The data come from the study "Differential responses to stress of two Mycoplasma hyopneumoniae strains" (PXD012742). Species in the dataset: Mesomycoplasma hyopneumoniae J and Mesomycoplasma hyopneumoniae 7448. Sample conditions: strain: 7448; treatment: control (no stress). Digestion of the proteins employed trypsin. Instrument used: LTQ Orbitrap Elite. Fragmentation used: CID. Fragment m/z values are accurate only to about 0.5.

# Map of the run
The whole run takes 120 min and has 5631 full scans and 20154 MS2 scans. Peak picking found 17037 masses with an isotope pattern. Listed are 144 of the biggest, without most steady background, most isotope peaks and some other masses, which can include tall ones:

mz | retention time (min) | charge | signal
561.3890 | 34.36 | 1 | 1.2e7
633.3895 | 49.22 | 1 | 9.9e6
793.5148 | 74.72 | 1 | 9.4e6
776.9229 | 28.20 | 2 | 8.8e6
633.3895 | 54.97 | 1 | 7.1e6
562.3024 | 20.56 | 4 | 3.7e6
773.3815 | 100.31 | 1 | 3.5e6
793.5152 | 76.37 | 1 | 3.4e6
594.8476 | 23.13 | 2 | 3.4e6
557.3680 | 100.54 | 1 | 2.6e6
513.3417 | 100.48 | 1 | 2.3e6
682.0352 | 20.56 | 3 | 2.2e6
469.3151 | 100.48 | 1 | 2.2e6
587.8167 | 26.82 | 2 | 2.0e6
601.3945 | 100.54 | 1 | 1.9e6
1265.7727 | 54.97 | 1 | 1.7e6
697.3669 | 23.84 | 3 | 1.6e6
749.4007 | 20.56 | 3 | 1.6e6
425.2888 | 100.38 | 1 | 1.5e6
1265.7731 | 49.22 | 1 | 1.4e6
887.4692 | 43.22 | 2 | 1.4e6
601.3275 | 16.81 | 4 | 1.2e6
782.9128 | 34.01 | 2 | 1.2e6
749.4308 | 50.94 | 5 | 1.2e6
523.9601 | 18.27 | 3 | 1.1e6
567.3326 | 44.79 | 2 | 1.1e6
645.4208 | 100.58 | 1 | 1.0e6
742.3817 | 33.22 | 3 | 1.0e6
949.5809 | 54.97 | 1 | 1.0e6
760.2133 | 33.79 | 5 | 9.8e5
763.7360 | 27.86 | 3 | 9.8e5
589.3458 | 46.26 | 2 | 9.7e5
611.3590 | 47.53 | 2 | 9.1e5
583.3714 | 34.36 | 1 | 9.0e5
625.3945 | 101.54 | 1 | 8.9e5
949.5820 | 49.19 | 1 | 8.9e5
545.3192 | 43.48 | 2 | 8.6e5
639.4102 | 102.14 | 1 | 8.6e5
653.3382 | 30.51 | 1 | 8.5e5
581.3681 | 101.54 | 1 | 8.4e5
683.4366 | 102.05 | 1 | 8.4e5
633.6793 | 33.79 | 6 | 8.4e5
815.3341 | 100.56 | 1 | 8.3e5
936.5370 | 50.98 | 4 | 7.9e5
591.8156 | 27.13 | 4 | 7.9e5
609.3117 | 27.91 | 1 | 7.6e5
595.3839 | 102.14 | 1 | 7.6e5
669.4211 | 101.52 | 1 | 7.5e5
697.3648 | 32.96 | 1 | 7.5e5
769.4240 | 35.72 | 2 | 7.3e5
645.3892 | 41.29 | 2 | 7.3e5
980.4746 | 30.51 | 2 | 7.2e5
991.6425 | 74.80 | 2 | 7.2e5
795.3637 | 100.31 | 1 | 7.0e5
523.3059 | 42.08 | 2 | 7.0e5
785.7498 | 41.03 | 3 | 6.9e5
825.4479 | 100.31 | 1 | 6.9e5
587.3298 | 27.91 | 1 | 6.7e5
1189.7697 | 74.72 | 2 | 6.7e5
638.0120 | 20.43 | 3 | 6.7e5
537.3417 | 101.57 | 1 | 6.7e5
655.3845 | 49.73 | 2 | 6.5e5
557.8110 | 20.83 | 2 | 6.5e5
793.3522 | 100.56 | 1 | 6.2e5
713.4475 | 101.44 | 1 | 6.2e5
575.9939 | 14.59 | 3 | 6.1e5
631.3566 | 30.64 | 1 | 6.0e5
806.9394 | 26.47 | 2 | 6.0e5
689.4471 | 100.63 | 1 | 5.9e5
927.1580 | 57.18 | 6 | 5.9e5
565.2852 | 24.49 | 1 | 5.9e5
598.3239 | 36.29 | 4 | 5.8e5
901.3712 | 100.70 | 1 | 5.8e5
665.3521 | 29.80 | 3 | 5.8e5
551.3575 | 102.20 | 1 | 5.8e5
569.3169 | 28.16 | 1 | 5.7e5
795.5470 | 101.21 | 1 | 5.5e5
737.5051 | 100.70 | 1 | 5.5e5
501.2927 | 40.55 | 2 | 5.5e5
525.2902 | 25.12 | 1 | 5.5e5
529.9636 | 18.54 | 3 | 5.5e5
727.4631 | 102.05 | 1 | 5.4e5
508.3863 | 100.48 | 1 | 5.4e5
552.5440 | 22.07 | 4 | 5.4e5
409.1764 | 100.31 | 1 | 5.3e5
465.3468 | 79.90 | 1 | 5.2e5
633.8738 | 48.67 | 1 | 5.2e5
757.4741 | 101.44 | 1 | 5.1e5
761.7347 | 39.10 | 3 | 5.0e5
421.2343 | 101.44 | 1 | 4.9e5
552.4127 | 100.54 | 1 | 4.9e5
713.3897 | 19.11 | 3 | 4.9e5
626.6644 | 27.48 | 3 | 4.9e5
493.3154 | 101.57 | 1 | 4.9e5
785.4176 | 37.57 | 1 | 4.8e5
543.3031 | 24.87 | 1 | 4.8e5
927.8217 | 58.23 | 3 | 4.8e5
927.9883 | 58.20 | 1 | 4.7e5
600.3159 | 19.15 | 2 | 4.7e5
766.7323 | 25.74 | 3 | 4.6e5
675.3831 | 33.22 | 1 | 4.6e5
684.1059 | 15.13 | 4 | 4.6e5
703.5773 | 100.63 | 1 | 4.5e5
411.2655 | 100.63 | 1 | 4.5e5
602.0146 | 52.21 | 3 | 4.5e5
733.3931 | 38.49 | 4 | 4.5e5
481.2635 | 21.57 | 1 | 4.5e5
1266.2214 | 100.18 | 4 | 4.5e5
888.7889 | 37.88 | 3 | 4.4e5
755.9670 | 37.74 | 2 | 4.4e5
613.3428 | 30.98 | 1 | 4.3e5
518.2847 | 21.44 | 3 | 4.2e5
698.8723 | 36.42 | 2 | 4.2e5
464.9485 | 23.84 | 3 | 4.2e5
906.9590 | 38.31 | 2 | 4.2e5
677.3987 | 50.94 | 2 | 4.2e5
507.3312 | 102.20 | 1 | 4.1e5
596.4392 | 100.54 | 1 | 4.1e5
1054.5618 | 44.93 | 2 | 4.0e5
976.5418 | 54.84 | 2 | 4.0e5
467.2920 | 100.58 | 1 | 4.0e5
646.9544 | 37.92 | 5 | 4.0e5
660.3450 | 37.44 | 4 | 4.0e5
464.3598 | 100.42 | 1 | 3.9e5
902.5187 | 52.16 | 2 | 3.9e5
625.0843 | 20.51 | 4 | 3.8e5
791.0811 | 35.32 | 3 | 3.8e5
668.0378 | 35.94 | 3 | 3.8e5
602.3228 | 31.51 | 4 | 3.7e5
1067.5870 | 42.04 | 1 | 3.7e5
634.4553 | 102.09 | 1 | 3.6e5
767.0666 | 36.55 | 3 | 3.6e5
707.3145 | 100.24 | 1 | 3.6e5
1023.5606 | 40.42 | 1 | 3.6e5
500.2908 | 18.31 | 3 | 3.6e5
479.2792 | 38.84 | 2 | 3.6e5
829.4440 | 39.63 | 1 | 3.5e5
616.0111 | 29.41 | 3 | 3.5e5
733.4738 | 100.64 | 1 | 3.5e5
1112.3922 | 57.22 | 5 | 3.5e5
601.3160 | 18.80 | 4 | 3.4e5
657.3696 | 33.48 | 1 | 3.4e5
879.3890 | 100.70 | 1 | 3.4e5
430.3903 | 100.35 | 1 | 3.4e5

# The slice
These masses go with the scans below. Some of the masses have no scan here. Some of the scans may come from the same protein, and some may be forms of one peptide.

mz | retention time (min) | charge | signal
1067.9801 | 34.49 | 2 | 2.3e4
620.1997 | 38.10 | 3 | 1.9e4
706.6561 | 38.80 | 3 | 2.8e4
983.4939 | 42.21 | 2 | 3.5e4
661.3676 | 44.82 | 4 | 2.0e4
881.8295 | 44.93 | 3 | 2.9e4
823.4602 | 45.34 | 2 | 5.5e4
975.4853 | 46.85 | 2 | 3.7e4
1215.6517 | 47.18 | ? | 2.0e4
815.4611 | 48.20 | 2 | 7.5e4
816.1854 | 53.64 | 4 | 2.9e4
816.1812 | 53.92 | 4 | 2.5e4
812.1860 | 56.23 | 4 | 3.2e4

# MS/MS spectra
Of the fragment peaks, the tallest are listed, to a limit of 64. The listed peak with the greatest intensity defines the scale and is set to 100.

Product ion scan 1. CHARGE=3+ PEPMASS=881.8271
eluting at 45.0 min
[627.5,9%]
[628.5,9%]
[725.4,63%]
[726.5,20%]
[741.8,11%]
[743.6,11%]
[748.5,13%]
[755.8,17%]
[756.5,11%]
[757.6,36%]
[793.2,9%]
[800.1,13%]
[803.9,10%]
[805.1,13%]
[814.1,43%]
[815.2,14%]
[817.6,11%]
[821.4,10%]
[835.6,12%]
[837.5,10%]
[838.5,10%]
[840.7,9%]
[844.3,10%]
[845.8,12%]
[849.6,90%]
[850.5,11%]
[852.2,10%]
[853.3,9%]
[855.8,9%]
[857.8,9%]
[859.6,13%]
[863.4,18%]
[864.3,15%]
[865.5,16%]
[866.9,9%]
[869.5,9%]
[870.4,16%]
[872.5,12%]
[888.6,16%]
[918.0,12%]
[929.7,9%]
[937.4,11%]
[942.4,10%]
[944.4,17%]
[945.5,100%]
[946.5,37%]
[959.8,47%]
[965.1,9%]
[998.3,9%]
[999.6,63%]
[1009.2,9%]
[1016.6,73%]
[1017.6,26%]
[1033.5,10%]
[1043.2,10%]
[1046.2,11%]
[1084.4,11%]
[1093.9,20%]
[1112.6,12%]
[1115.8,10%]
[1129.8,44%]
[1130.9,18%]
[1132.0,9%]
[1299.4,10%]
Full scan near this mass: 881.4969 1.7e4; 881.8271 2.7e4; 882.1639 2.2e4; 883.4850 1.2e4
Peptide call: SIQKGLEEKMQAGILAGYPLINLR selected as M+1 (prob. 55%); alternatively SIQKGLEEKMQ(+0.98)AGILAGYPLINLR (prob. 30%); alternatively none of these (prob. 15%)
Protein: Elongation factor G (fusA, Q4A8T7)
Peak assignments for the leading candidate: 627.5: b6, 725.4: y6, 726.5: y6 isotope, 756.5: b7, 757.6: b14^2, 814.1: b15^2, 849.6: b16^2, 888.6: y7, 944.4: y17^2, 945.5: y8, 946.5: y8 isotope, 959.8: b18^2, 1016.6: y9, 1017.6: y9 isotope, 1093.9: y20^2, 1129.8: y10, 1130.9: y10 isotope

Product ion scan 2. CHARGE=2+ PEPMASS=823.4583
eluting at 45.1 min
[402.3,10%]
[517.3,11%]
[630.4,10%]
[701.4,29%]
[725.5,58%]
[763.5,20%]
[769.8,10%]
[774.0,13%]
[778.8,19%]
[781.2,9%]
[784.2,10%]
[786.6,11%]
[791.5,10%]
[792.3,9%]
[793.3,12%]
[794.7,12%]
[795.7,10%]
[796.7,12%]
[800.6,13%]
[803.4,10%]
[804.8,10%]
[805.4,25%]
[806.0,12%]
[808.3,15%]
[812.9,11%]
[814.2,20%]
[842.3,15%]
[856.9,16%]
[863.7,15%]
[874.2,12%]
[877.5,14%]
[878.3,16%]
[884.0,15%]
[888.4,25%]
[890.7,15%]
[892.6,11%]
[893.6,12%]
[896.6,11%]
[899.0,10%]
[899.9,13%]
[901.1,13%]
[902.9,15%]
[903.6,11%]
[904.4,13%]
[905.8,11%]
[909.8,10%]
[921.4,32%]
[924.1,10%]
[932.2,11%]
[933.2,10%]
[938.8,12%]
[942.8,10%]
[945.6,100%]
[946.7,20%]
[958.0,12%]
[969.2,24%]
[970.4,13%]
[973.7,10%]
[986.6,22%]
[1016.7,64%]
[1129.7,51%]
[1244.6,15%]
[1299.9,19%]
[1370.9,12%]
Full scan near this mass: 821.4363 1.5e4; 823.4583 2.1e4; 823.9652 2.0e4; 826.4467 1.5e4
Peptide call: M(+15.99)QAGILAGYPLINLR (prob. 99%)
Protein: Elongation factor G (fusA, Q4A8T7)
Peak assignments: 402.3: y3, 517.3: b5, 630.4: b6, 701.4: b7, 725.5: y6, 904.4: b9-NH3, 921.4: b9, 945.6: y8, 946.7: y8 isotope, 1016.7: y9, 1129.7: y10, 1244.6: b12, 1299.9: y12, 1370.9: y13

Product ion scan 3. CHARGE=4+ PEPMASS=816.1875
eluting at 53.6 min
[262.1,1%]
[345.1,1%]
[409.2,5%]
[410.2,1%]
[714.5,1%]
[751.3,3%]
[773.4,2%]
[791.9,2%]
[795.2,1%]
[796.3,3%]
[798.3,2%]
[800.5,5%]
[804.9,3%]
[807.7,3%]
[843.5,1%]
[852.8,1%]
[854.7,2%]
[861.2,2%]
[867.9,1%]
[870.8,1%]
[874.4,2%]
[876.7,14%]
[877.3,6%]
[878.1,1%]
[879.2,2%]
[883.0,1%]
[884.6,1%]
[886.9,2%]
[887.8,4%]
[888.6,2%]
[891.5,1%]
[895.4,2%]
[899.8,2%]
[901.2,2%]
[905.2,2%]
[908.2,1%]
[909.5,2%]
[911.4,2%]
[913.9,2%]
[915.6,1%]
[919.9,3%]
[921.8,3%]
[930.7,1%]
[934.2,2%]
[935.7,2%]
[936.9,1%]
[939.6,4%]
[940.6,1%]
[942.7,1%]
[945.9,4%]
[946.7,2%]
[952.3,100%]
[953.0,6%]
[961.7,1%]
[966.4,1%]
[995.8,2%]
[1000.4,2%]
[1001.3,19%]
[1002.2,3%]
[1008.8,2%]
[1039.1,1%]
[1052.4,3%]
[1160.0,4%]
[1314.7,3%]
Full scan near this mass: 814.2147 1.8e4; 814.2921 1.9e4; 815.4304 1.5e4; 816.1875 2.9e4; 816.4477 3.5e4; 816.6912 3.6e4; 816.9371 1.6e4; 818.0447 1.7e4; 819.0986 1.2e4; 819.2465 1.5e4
Peptide call: M(+15.99)NFPEPVISQSLEPFSKAEIEKLATALQK (prob. 99%)
Protein: Elongation factor G (fusA, Q4A8T7)
Peak assignments: 409.2: b3, 410.2: b3 isotope, 876.7: y24^3, 887.8: y16^2, 952.3: y17^2, 1052.4: y19^2, 1160.0: y21^2, 1314.7: y12

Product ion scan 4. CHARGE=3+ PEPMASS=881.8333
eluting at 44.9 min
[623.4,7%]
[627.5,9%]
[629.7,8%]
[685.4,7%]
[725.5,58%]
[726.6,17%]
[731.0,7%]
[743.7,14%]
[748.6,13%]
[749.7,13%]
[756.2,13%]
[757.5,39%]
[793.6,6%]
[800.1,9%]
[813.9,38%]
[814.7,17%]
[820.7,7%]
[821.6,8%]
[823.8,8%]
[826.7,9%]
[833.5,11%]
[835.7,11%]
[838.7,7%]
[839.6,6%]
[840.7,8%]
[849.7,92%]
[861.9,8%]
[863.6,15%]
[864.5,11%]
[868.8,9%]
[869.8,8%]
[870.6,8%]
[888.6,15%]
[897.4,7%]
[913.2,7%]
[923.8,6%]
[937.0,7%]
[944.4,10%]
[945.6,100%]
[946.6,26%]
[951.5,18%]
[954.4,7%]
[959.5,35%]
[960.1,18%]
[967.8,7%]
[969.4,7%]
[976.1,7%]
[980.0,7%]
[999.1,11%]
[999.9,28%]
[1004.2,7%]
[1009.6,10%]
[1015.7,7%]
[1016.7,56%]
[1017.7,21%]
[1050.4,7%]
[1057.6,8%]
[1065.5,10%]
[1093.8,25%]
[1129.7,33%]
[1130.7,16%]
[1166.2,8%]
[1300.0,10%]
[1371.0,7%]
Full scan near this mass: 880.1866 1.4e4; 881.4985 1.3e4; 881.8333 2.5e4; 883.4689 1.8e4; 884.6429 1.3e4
Peptide call: SIQKGLEEKMQAGILAGYPLINLR selected as M+1 (prob. 98%)
Protein: Elongation factor G (fusA, Q4A8T7)
Peak assignments: 627.5: b6, 725.5: y6, 726.6: y6 isotope, 748.6: b14-H2O^2, 757.5: b14^2, 813.9: b15^2, 849.7: b16^2, 888.6: y7, 944.4: y17^2, 945.6: y8, 946.6: y8 isotope, 959.5: b18^2, 999.1: b19-H2O^2, 1016.7: y9, 1017.7: y9 isotope, 1065.5: y19^2, 1093.8: y20^2, 1129.7: y10, 1130.7: y10 isotope

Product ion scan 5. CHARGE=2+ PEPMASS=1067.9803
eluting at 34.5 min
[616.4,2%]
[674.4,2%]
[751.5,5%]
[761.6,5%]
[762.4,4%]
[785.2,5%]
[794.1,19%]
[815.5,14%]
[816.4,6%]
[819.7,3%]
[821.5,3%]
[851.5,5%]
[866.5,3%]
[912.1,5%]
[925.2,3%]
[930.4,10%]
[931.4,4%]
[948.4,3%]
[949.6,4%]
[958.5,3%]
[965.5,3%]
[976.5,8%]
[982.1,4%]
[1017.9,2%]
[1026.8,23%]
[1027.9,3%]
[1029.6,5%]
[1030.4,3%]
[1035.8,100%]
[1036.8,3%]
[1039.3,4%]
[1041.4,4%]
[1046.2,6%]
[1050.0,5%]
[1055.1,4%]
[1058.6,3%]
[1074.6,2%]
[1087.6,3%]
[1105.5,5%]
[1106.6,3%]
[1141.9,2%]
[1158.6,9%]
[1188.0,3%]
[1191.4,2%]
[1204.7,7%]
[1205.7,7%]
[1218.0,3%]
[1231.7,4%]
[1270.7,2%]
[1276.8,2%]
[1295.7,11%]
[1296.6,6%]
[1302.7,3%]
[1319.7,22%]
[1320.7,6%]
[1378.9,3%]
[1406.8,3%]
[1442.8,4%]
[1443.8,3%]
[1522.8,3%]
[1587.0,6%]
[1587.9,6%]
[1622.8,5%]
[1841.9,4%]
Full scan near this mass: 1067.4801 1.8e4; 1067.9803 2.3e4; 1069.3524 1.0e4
Peptide call: ATLFDGSFHEVDSSEM(+15.99)AFK selected as M+1 (prob. 99%)
Protein: Elongation factor G (fusA, Q4A8T7)
Peak assignments: 674.4: b7-H2O, 794.1: y14^2, 815.5: y7, 816.4: y7 isotope, 821.5: b8-H2O, 851.5: y15^2, 925.2: y16^2, 930.4: y8, 931.4: y8 isotope, 958.5: b9-H2O, 976.5: b9, 1029.6: y9, 1030.4: y9 isotope, 1058.6: prec-H2O^2, 1087.6: b10-H2O, 1105.5: b10, 1106.6: b10 isotope, 1158.6: y10, 1204.7: b11, 1295.7: y11, 1296.6: y11 isotope, 1319.7: b12, 1320.7: b12 isotope, 1406.8: b13, 1442.8: y12, 1443.8: y12 isotope, 1622.8: b15

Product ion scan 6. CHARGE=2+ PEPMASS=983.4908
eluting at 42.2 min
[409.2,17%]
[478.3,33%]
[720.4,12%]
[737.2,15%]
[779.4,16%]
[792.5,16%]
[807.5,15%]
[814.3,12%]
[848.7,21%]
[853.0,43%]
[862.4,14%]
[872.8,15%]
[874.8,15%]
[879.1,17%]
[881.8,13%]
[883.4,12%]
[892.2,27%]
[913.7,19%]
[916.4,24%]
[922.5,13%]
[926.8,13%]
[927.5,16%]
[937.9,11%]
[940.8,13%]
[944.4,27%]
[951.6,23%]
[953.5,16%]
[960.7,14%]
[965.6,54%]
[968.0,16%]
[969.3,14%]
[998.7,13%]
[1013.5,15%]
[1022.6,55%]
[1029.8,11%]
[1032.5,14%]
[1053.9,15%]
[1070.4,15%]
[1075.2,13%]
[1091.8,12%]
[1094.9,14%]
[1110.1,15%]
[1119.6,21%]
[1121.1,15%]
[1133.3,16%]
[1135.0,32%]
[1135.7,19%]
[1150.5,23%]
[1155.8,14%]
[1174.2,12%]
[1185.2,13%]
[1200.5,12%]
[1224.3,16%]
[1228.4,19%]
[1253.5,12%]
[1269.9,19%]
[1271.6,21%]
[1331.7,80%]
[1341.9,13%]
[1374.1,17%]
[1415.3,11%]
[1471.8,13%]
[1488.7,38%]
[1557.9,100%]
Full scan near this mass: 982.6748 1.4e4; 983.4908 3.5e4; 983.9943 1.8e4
Peptide call: M(+15.99)NFPEPVISQSLEPFSK (prob. 99%)
Protein: Elongation factor G (fusA, Q4A8T7)
Peak assignments: 409.2: b3, 478.3: y4, 720.4: y6, 779.4: y14^2, 807.5: y7, 814.3: b7-NH3, 853.0: y15^2, 916.4: a8, 927.5: b8-NH3, 944.4: b8, 1013.5: b9-H2O, 1022.6: y9, 1135.7: y10, 1331.7: y12, 1471.8: b13-NH3, 1488.7: b13, 1557.9: y14

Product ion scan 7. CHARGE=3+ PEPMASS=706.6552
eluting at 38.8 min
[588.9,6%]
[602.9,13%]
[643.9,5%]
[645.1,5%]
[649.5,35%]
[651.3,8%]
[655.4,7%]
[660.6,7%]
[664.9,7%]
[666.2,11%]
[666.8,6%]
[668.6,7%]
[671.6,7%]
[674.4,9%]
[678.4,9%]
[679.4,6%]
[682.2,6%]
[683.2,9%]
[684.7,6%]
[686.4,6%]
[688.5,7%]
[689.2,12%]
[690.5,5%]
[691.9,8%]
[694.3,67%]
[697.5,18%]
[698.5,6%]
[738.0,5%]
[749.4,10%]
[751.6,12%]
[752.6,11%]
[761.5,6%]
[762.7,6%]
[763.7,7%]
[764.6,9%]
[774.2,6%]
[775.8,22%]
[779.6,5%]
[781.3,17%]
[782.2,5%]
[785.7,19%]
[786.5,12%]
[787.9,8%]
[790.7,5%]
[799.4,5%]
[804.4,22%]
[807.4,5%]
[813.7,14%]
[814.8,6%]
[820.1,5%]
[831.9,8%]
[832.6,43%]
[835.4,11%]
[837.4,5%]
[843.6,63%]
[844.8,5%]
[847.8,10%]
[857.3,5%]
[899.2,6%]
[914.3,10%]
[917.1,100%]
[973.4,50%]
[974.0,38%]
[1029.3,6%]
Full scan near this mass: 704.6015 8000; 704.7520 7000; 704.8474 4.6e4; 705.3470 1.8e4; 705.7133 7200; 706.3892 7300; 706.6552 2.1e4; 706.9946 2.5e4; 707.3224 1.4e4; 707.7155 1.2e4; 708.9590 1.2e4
Peptide call: ATLFDGSFHEVDSSEMAFK (prob. 90%)
Protein: Elongation factor G (fusA, Q4A8T7)
Peak assignments: 602.9: b11^2, 649.5: y17^3, 651.3: b12-H2O^2, 683.2: y18^3, 781.3: y7-H2O, 782.2: y7-H2O isotope, 785.7: y14^2, 799.4: y7, 843.6: y15^2, 914.3: y8, 917.1: y16^2, 973.4: y17^2

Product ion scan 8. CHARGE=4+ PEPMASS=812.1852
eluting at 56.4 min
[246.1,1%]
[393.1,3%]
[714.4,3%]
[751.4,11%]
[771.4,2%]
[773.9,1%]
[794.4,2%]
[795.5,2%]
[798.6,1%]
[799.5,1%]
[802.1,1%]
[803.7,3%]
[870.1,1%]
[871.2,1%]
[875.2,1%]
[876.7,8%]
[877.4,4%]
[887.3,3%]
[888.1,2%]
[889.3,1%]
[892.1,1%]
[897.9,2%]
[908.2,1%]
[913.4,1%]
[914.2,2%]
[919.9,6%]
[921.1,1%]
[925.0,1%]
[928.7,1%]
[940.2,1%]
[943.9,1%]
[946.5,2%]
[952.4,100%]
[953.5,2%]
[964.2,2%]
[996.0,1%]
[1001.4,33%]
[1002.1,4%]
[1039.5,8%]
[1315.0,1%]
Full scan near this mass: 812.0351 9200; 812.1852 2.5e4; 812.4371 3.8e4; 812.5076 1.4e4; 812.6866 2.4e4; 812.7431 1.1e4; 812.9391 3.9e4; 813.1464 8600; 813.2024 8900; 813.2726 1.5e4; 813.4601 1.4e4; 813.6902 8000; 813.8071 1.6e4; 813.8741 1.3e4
Against scan 3, the neutral mass is about 16.01 Da lighter. Shared peaks include scan 3's y16^2, y17^2 and y24^3. Shifted by that mass: that scan's b3 to 393.1.
Peptide call: MNFPEPVISQSLEPFSKAEIEKLATALQK (prob. 90%)
Protein: Elongation factor G (fusA, Q4A8T7)
Peak assignments: 393.1: b3, 876.7: y24^3, 887.3: y16^2, 952.4: y17^2, 1001.4: y9, 1002.1: b18^2

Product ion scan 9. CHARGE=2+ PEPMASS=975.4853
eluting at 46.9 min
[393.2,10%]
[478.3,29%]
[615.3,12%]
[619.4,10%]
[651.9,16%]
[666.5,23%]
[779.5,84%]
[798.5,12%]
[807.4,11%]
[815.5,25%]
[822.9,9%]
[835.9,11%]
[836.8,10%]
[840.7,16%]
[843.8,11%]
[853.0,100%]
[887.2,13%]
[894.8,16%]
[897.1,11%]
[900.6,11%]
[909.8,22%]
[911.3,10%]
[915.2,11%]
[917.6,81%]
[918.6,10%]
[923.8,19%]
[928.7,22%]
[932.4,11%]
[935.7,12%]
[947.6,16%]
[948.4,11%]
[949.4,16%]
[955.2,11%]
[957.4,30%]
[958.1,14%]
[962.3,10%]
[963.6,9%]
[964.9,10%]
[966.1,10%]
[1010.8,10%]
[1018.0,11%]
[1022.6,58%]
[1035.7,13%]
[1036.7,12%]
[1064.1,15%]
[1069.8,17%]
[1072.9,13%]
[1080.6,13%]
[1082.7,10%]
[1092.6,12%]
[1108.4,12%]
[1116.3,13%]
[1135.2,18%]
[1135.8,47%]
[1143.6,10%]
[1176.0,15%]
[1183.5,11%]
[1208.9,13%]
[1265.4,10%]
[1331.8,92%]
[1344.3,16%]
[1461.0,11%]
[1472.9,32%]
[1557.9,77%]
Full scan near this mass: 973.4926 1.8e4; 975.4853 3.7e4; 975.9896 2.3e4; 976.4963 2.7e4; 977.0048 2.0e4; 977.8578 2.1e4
Relative to scan 6, this peptide measures about 16.01 Da lighter. Shared peaks include that scan's y4, y7, y9, y10, y12, y14, y14^2 and y15^2. Shifted by that mass: that scan's b3 to 393.2, b8 to 928.7, b13 to 1472.9.
Peptide call: MNFPEPVISQSLEPFSK (prob. 99%)
Protein: Elongation factor G (fusA, Q4A8T7)
Peak assignments: 393.2: b3, 478.3: y4, 619.4: b5, 666.5: y12^2, 779.5: y14^2, 798.5: b7-NH3, 807.4: y7, 815.5: b7, 853.0: y15^2, 900.6: a8, 928.7: b8, 935.7: y8, 1022.6: y9, 1135.8: y10, 1143.6: b10, 1331.8: y12, 1461.0: y13, 1472.9: b13, 1557.9: y14

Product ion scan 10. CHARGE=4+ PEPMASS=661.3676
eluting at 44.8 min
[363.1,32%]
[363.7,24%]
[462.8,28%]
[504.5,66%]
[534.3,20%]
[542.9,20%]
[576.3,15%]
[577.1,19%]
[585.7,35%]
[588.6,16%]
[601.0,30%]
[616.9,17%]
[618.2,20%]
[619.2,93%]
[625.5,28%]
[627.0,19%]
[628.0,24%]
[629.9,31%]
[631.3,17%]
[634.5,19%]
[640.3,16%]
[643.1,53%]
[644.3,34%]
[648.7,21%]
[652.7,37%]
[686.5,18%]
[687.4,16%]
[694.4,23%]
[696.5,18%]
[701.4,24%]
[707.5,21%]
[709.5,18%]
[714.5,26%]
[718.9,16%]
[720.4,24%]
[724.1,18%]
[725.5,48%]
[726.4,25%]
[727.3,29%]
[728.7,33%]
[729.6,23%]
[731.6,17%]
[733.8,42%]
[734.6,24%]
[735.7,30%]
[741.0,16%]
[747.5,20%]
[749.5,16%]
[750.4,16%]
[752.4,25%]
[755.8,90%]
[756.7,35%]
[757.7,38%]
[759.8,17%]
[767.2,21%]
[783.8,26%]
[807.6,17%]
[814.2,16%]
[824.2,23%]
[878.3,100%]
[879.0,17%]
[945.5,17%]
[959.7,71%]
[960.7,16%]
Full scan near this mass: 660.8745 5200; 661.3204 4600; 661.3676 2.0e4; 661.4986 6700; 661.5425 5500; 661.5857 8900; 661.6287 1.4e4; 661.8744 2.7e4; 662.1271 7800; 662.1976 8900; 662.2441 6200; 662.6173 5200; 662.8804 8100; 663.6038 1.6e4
Peptide call: SIQKGLEEKMQAGILAGYPLINLR (prob. 65%); alternatively none of these (prob. 35%)
Protein: Elongation factor G (fusA, Q4A8T7), if the peptide is right
Peak assignments: 585.7: b17^3, 629.9: y17^3, 707.5: y6-H2O, 725.5: y6, 726.4: y6 isotope, 757.7: b14^2, 814.2: b15^2, 878.3: b17^2, 945.5: y8, 959.7: b18^2

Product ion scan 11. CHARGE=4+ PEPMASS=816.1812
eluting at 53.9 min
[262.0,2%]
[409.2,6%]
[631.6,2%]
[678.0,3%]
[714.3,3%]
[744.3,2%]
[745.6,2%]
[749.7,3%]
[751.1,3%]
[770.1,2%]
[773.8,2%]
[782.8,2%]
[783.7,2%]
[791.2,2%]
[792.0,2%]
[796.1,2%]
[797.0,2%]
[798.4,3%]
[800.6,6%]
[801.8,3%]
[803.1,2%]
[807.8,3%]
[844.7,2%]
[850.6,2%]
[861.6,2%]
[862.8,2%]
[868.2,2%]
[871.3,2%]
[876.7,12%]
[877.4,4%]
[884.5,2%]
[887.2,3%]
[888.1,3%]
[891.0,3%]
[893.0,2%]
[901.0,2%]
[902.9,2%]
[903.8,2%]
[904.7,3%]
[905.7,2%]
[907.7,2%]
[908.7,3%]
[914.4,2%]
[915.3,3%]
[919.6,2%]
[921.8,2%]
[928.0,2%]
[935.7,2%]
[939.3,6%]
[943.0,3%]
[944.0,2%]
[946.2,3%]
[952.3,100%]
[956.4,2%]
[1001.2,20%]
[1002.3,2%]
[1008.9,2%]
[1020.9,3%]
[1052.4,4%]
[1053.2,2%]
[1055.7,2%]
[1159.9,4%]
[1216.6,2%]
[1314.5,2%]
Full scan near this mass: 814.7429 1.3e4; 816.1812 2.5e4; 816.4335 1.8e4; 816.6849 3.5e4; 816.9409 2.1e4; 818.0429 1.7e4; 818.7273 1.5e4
The same precursor as scan 3 and at about the same time. Shared peaks include that scan's b3, y17^2, y21^2 and y24^3.
Peptide call: M(+15.99)NFPEPVISQSLEPFSKAEIEKLATALQK (prob. 99%)
Protein: Elongation factor G (fusA, Q4A8T7)
Peak assignments: 409.2: b3, 714.3: b6-H2O, 876.7: y24^3, 952.3: y17^2, 1001.2: b18-H2O^2 or y27^3, 1008.9: y18^2, 1159.9: y21^2

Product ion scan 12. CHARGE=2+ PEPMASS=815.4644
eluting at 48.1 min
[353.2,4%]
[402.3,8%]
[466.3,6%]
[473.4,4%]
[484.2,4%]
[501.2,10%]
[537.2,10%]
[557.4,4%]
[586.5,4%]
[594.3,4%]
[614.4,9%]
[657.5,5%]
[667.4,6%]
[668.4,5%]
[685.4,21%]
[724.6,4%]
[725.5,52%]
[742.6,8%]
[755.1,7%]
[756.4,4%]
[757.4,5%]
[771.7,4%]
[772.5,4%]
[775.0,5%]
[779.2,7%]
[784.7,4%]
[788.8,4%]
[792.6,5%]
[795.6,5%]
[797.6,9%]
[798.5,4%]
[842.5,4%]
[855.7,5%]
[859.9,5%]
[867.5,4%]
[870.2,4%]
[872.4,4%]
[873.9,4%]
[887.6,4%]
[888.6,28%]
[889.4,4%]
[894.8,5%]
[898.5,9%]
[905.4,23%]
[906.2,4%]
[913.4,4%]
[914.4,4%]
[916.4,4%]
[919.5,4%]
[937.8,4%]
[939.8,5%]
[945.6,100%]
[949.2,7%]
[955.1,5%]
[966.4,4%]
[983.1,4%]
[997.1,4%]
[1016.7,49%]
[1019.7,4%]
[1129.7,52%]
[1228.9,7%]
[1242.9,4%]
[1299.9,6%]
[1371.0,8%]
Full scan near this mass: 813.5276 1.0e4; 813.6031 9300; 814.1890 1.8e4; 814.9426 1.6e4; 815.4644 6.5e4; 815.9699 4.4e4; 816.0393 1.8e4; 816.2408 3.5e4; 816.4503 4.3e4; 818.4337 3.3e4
Relative to scan 2, this peptide measures about 15.99 Da lighter. The peaks in common include that scan's y3, y6, y8, y9, y10, y12 and y13. Shifted by that mass: that scan's b5 to 501.2, b6 to 614.4, b7 to 685.4, b9 to 905.4.
Peptide call: MQAGILAGYPLINLR (prob. 99%)
Protein: Elongation factor G (fusA, Q4A8T7)
Peak assignments: 402.3: y3, 484.2: b5-NH3, 501.2: b5, 586.5: a6, 614.4: b6, 657.5: a7, 667.4: b7-H2O, 685.4: b7, 725.5: y6, 742.6: b8, 887.6: b9-H2O, 888.6: y7, 889.4: y7 isotope, 905.4: b9, 906.2: b9 isotope, 945.6: y8, 1016.7: y9, 1129.7: y10, 1242.9: y11, 1299.9: y12, 1371.0: y13

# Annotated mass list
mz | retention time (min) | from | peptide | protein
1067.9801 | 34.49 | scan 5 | ATLFDGSFHEVDSSEM(+15.99)AFK selected as M+1 | fusA
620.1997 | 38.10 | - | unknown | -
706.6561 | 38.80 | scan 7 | ATLFDGSFHEVDSSEMAFK | fusA
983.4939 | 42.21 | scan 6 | M(+15.99)NFPEPVISQSLEPFSK | fusA
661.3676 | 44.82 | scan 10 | SIQKGLEEKMQAGILAGYPLINLR (uncertain) | fusA, if the peptide is right
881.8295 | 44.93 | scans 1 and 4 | SIQKGLEEKMQAGILAGYPLINLR selected as M+1 | fusA
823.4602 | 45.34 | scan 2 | M(+15.99)QAGILAGYPLINLR | fusA
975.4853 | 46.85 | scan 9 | MNFPEPVISQSLEPFSK | fusA
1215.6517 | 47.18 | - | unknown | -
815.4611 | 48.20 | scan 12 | MQAGILAGYPLINLR | fusA
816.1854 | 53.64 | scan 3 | M(+15.99)NFPEPVISQSLEPFSKAEIEKLATALQK | fusA
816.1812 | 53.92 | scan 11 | M(+15.99)NFPEPVISQSLEPFSKAEIEKLATALQK | fusA
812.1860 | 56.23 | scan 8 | MNFPEPVISQSLEPFSKAEIEKLATALQK | fusA

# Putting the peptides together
- Scans 1, 2, 3, 4, 5, 6, 7, 8, 9, 11 and 12: 5 peptides of Elongation factor G (fusA, Q4A8T7). These scans cover residues 399-427 and 537-579 of its 694 residues. Scan 10 may belong here too.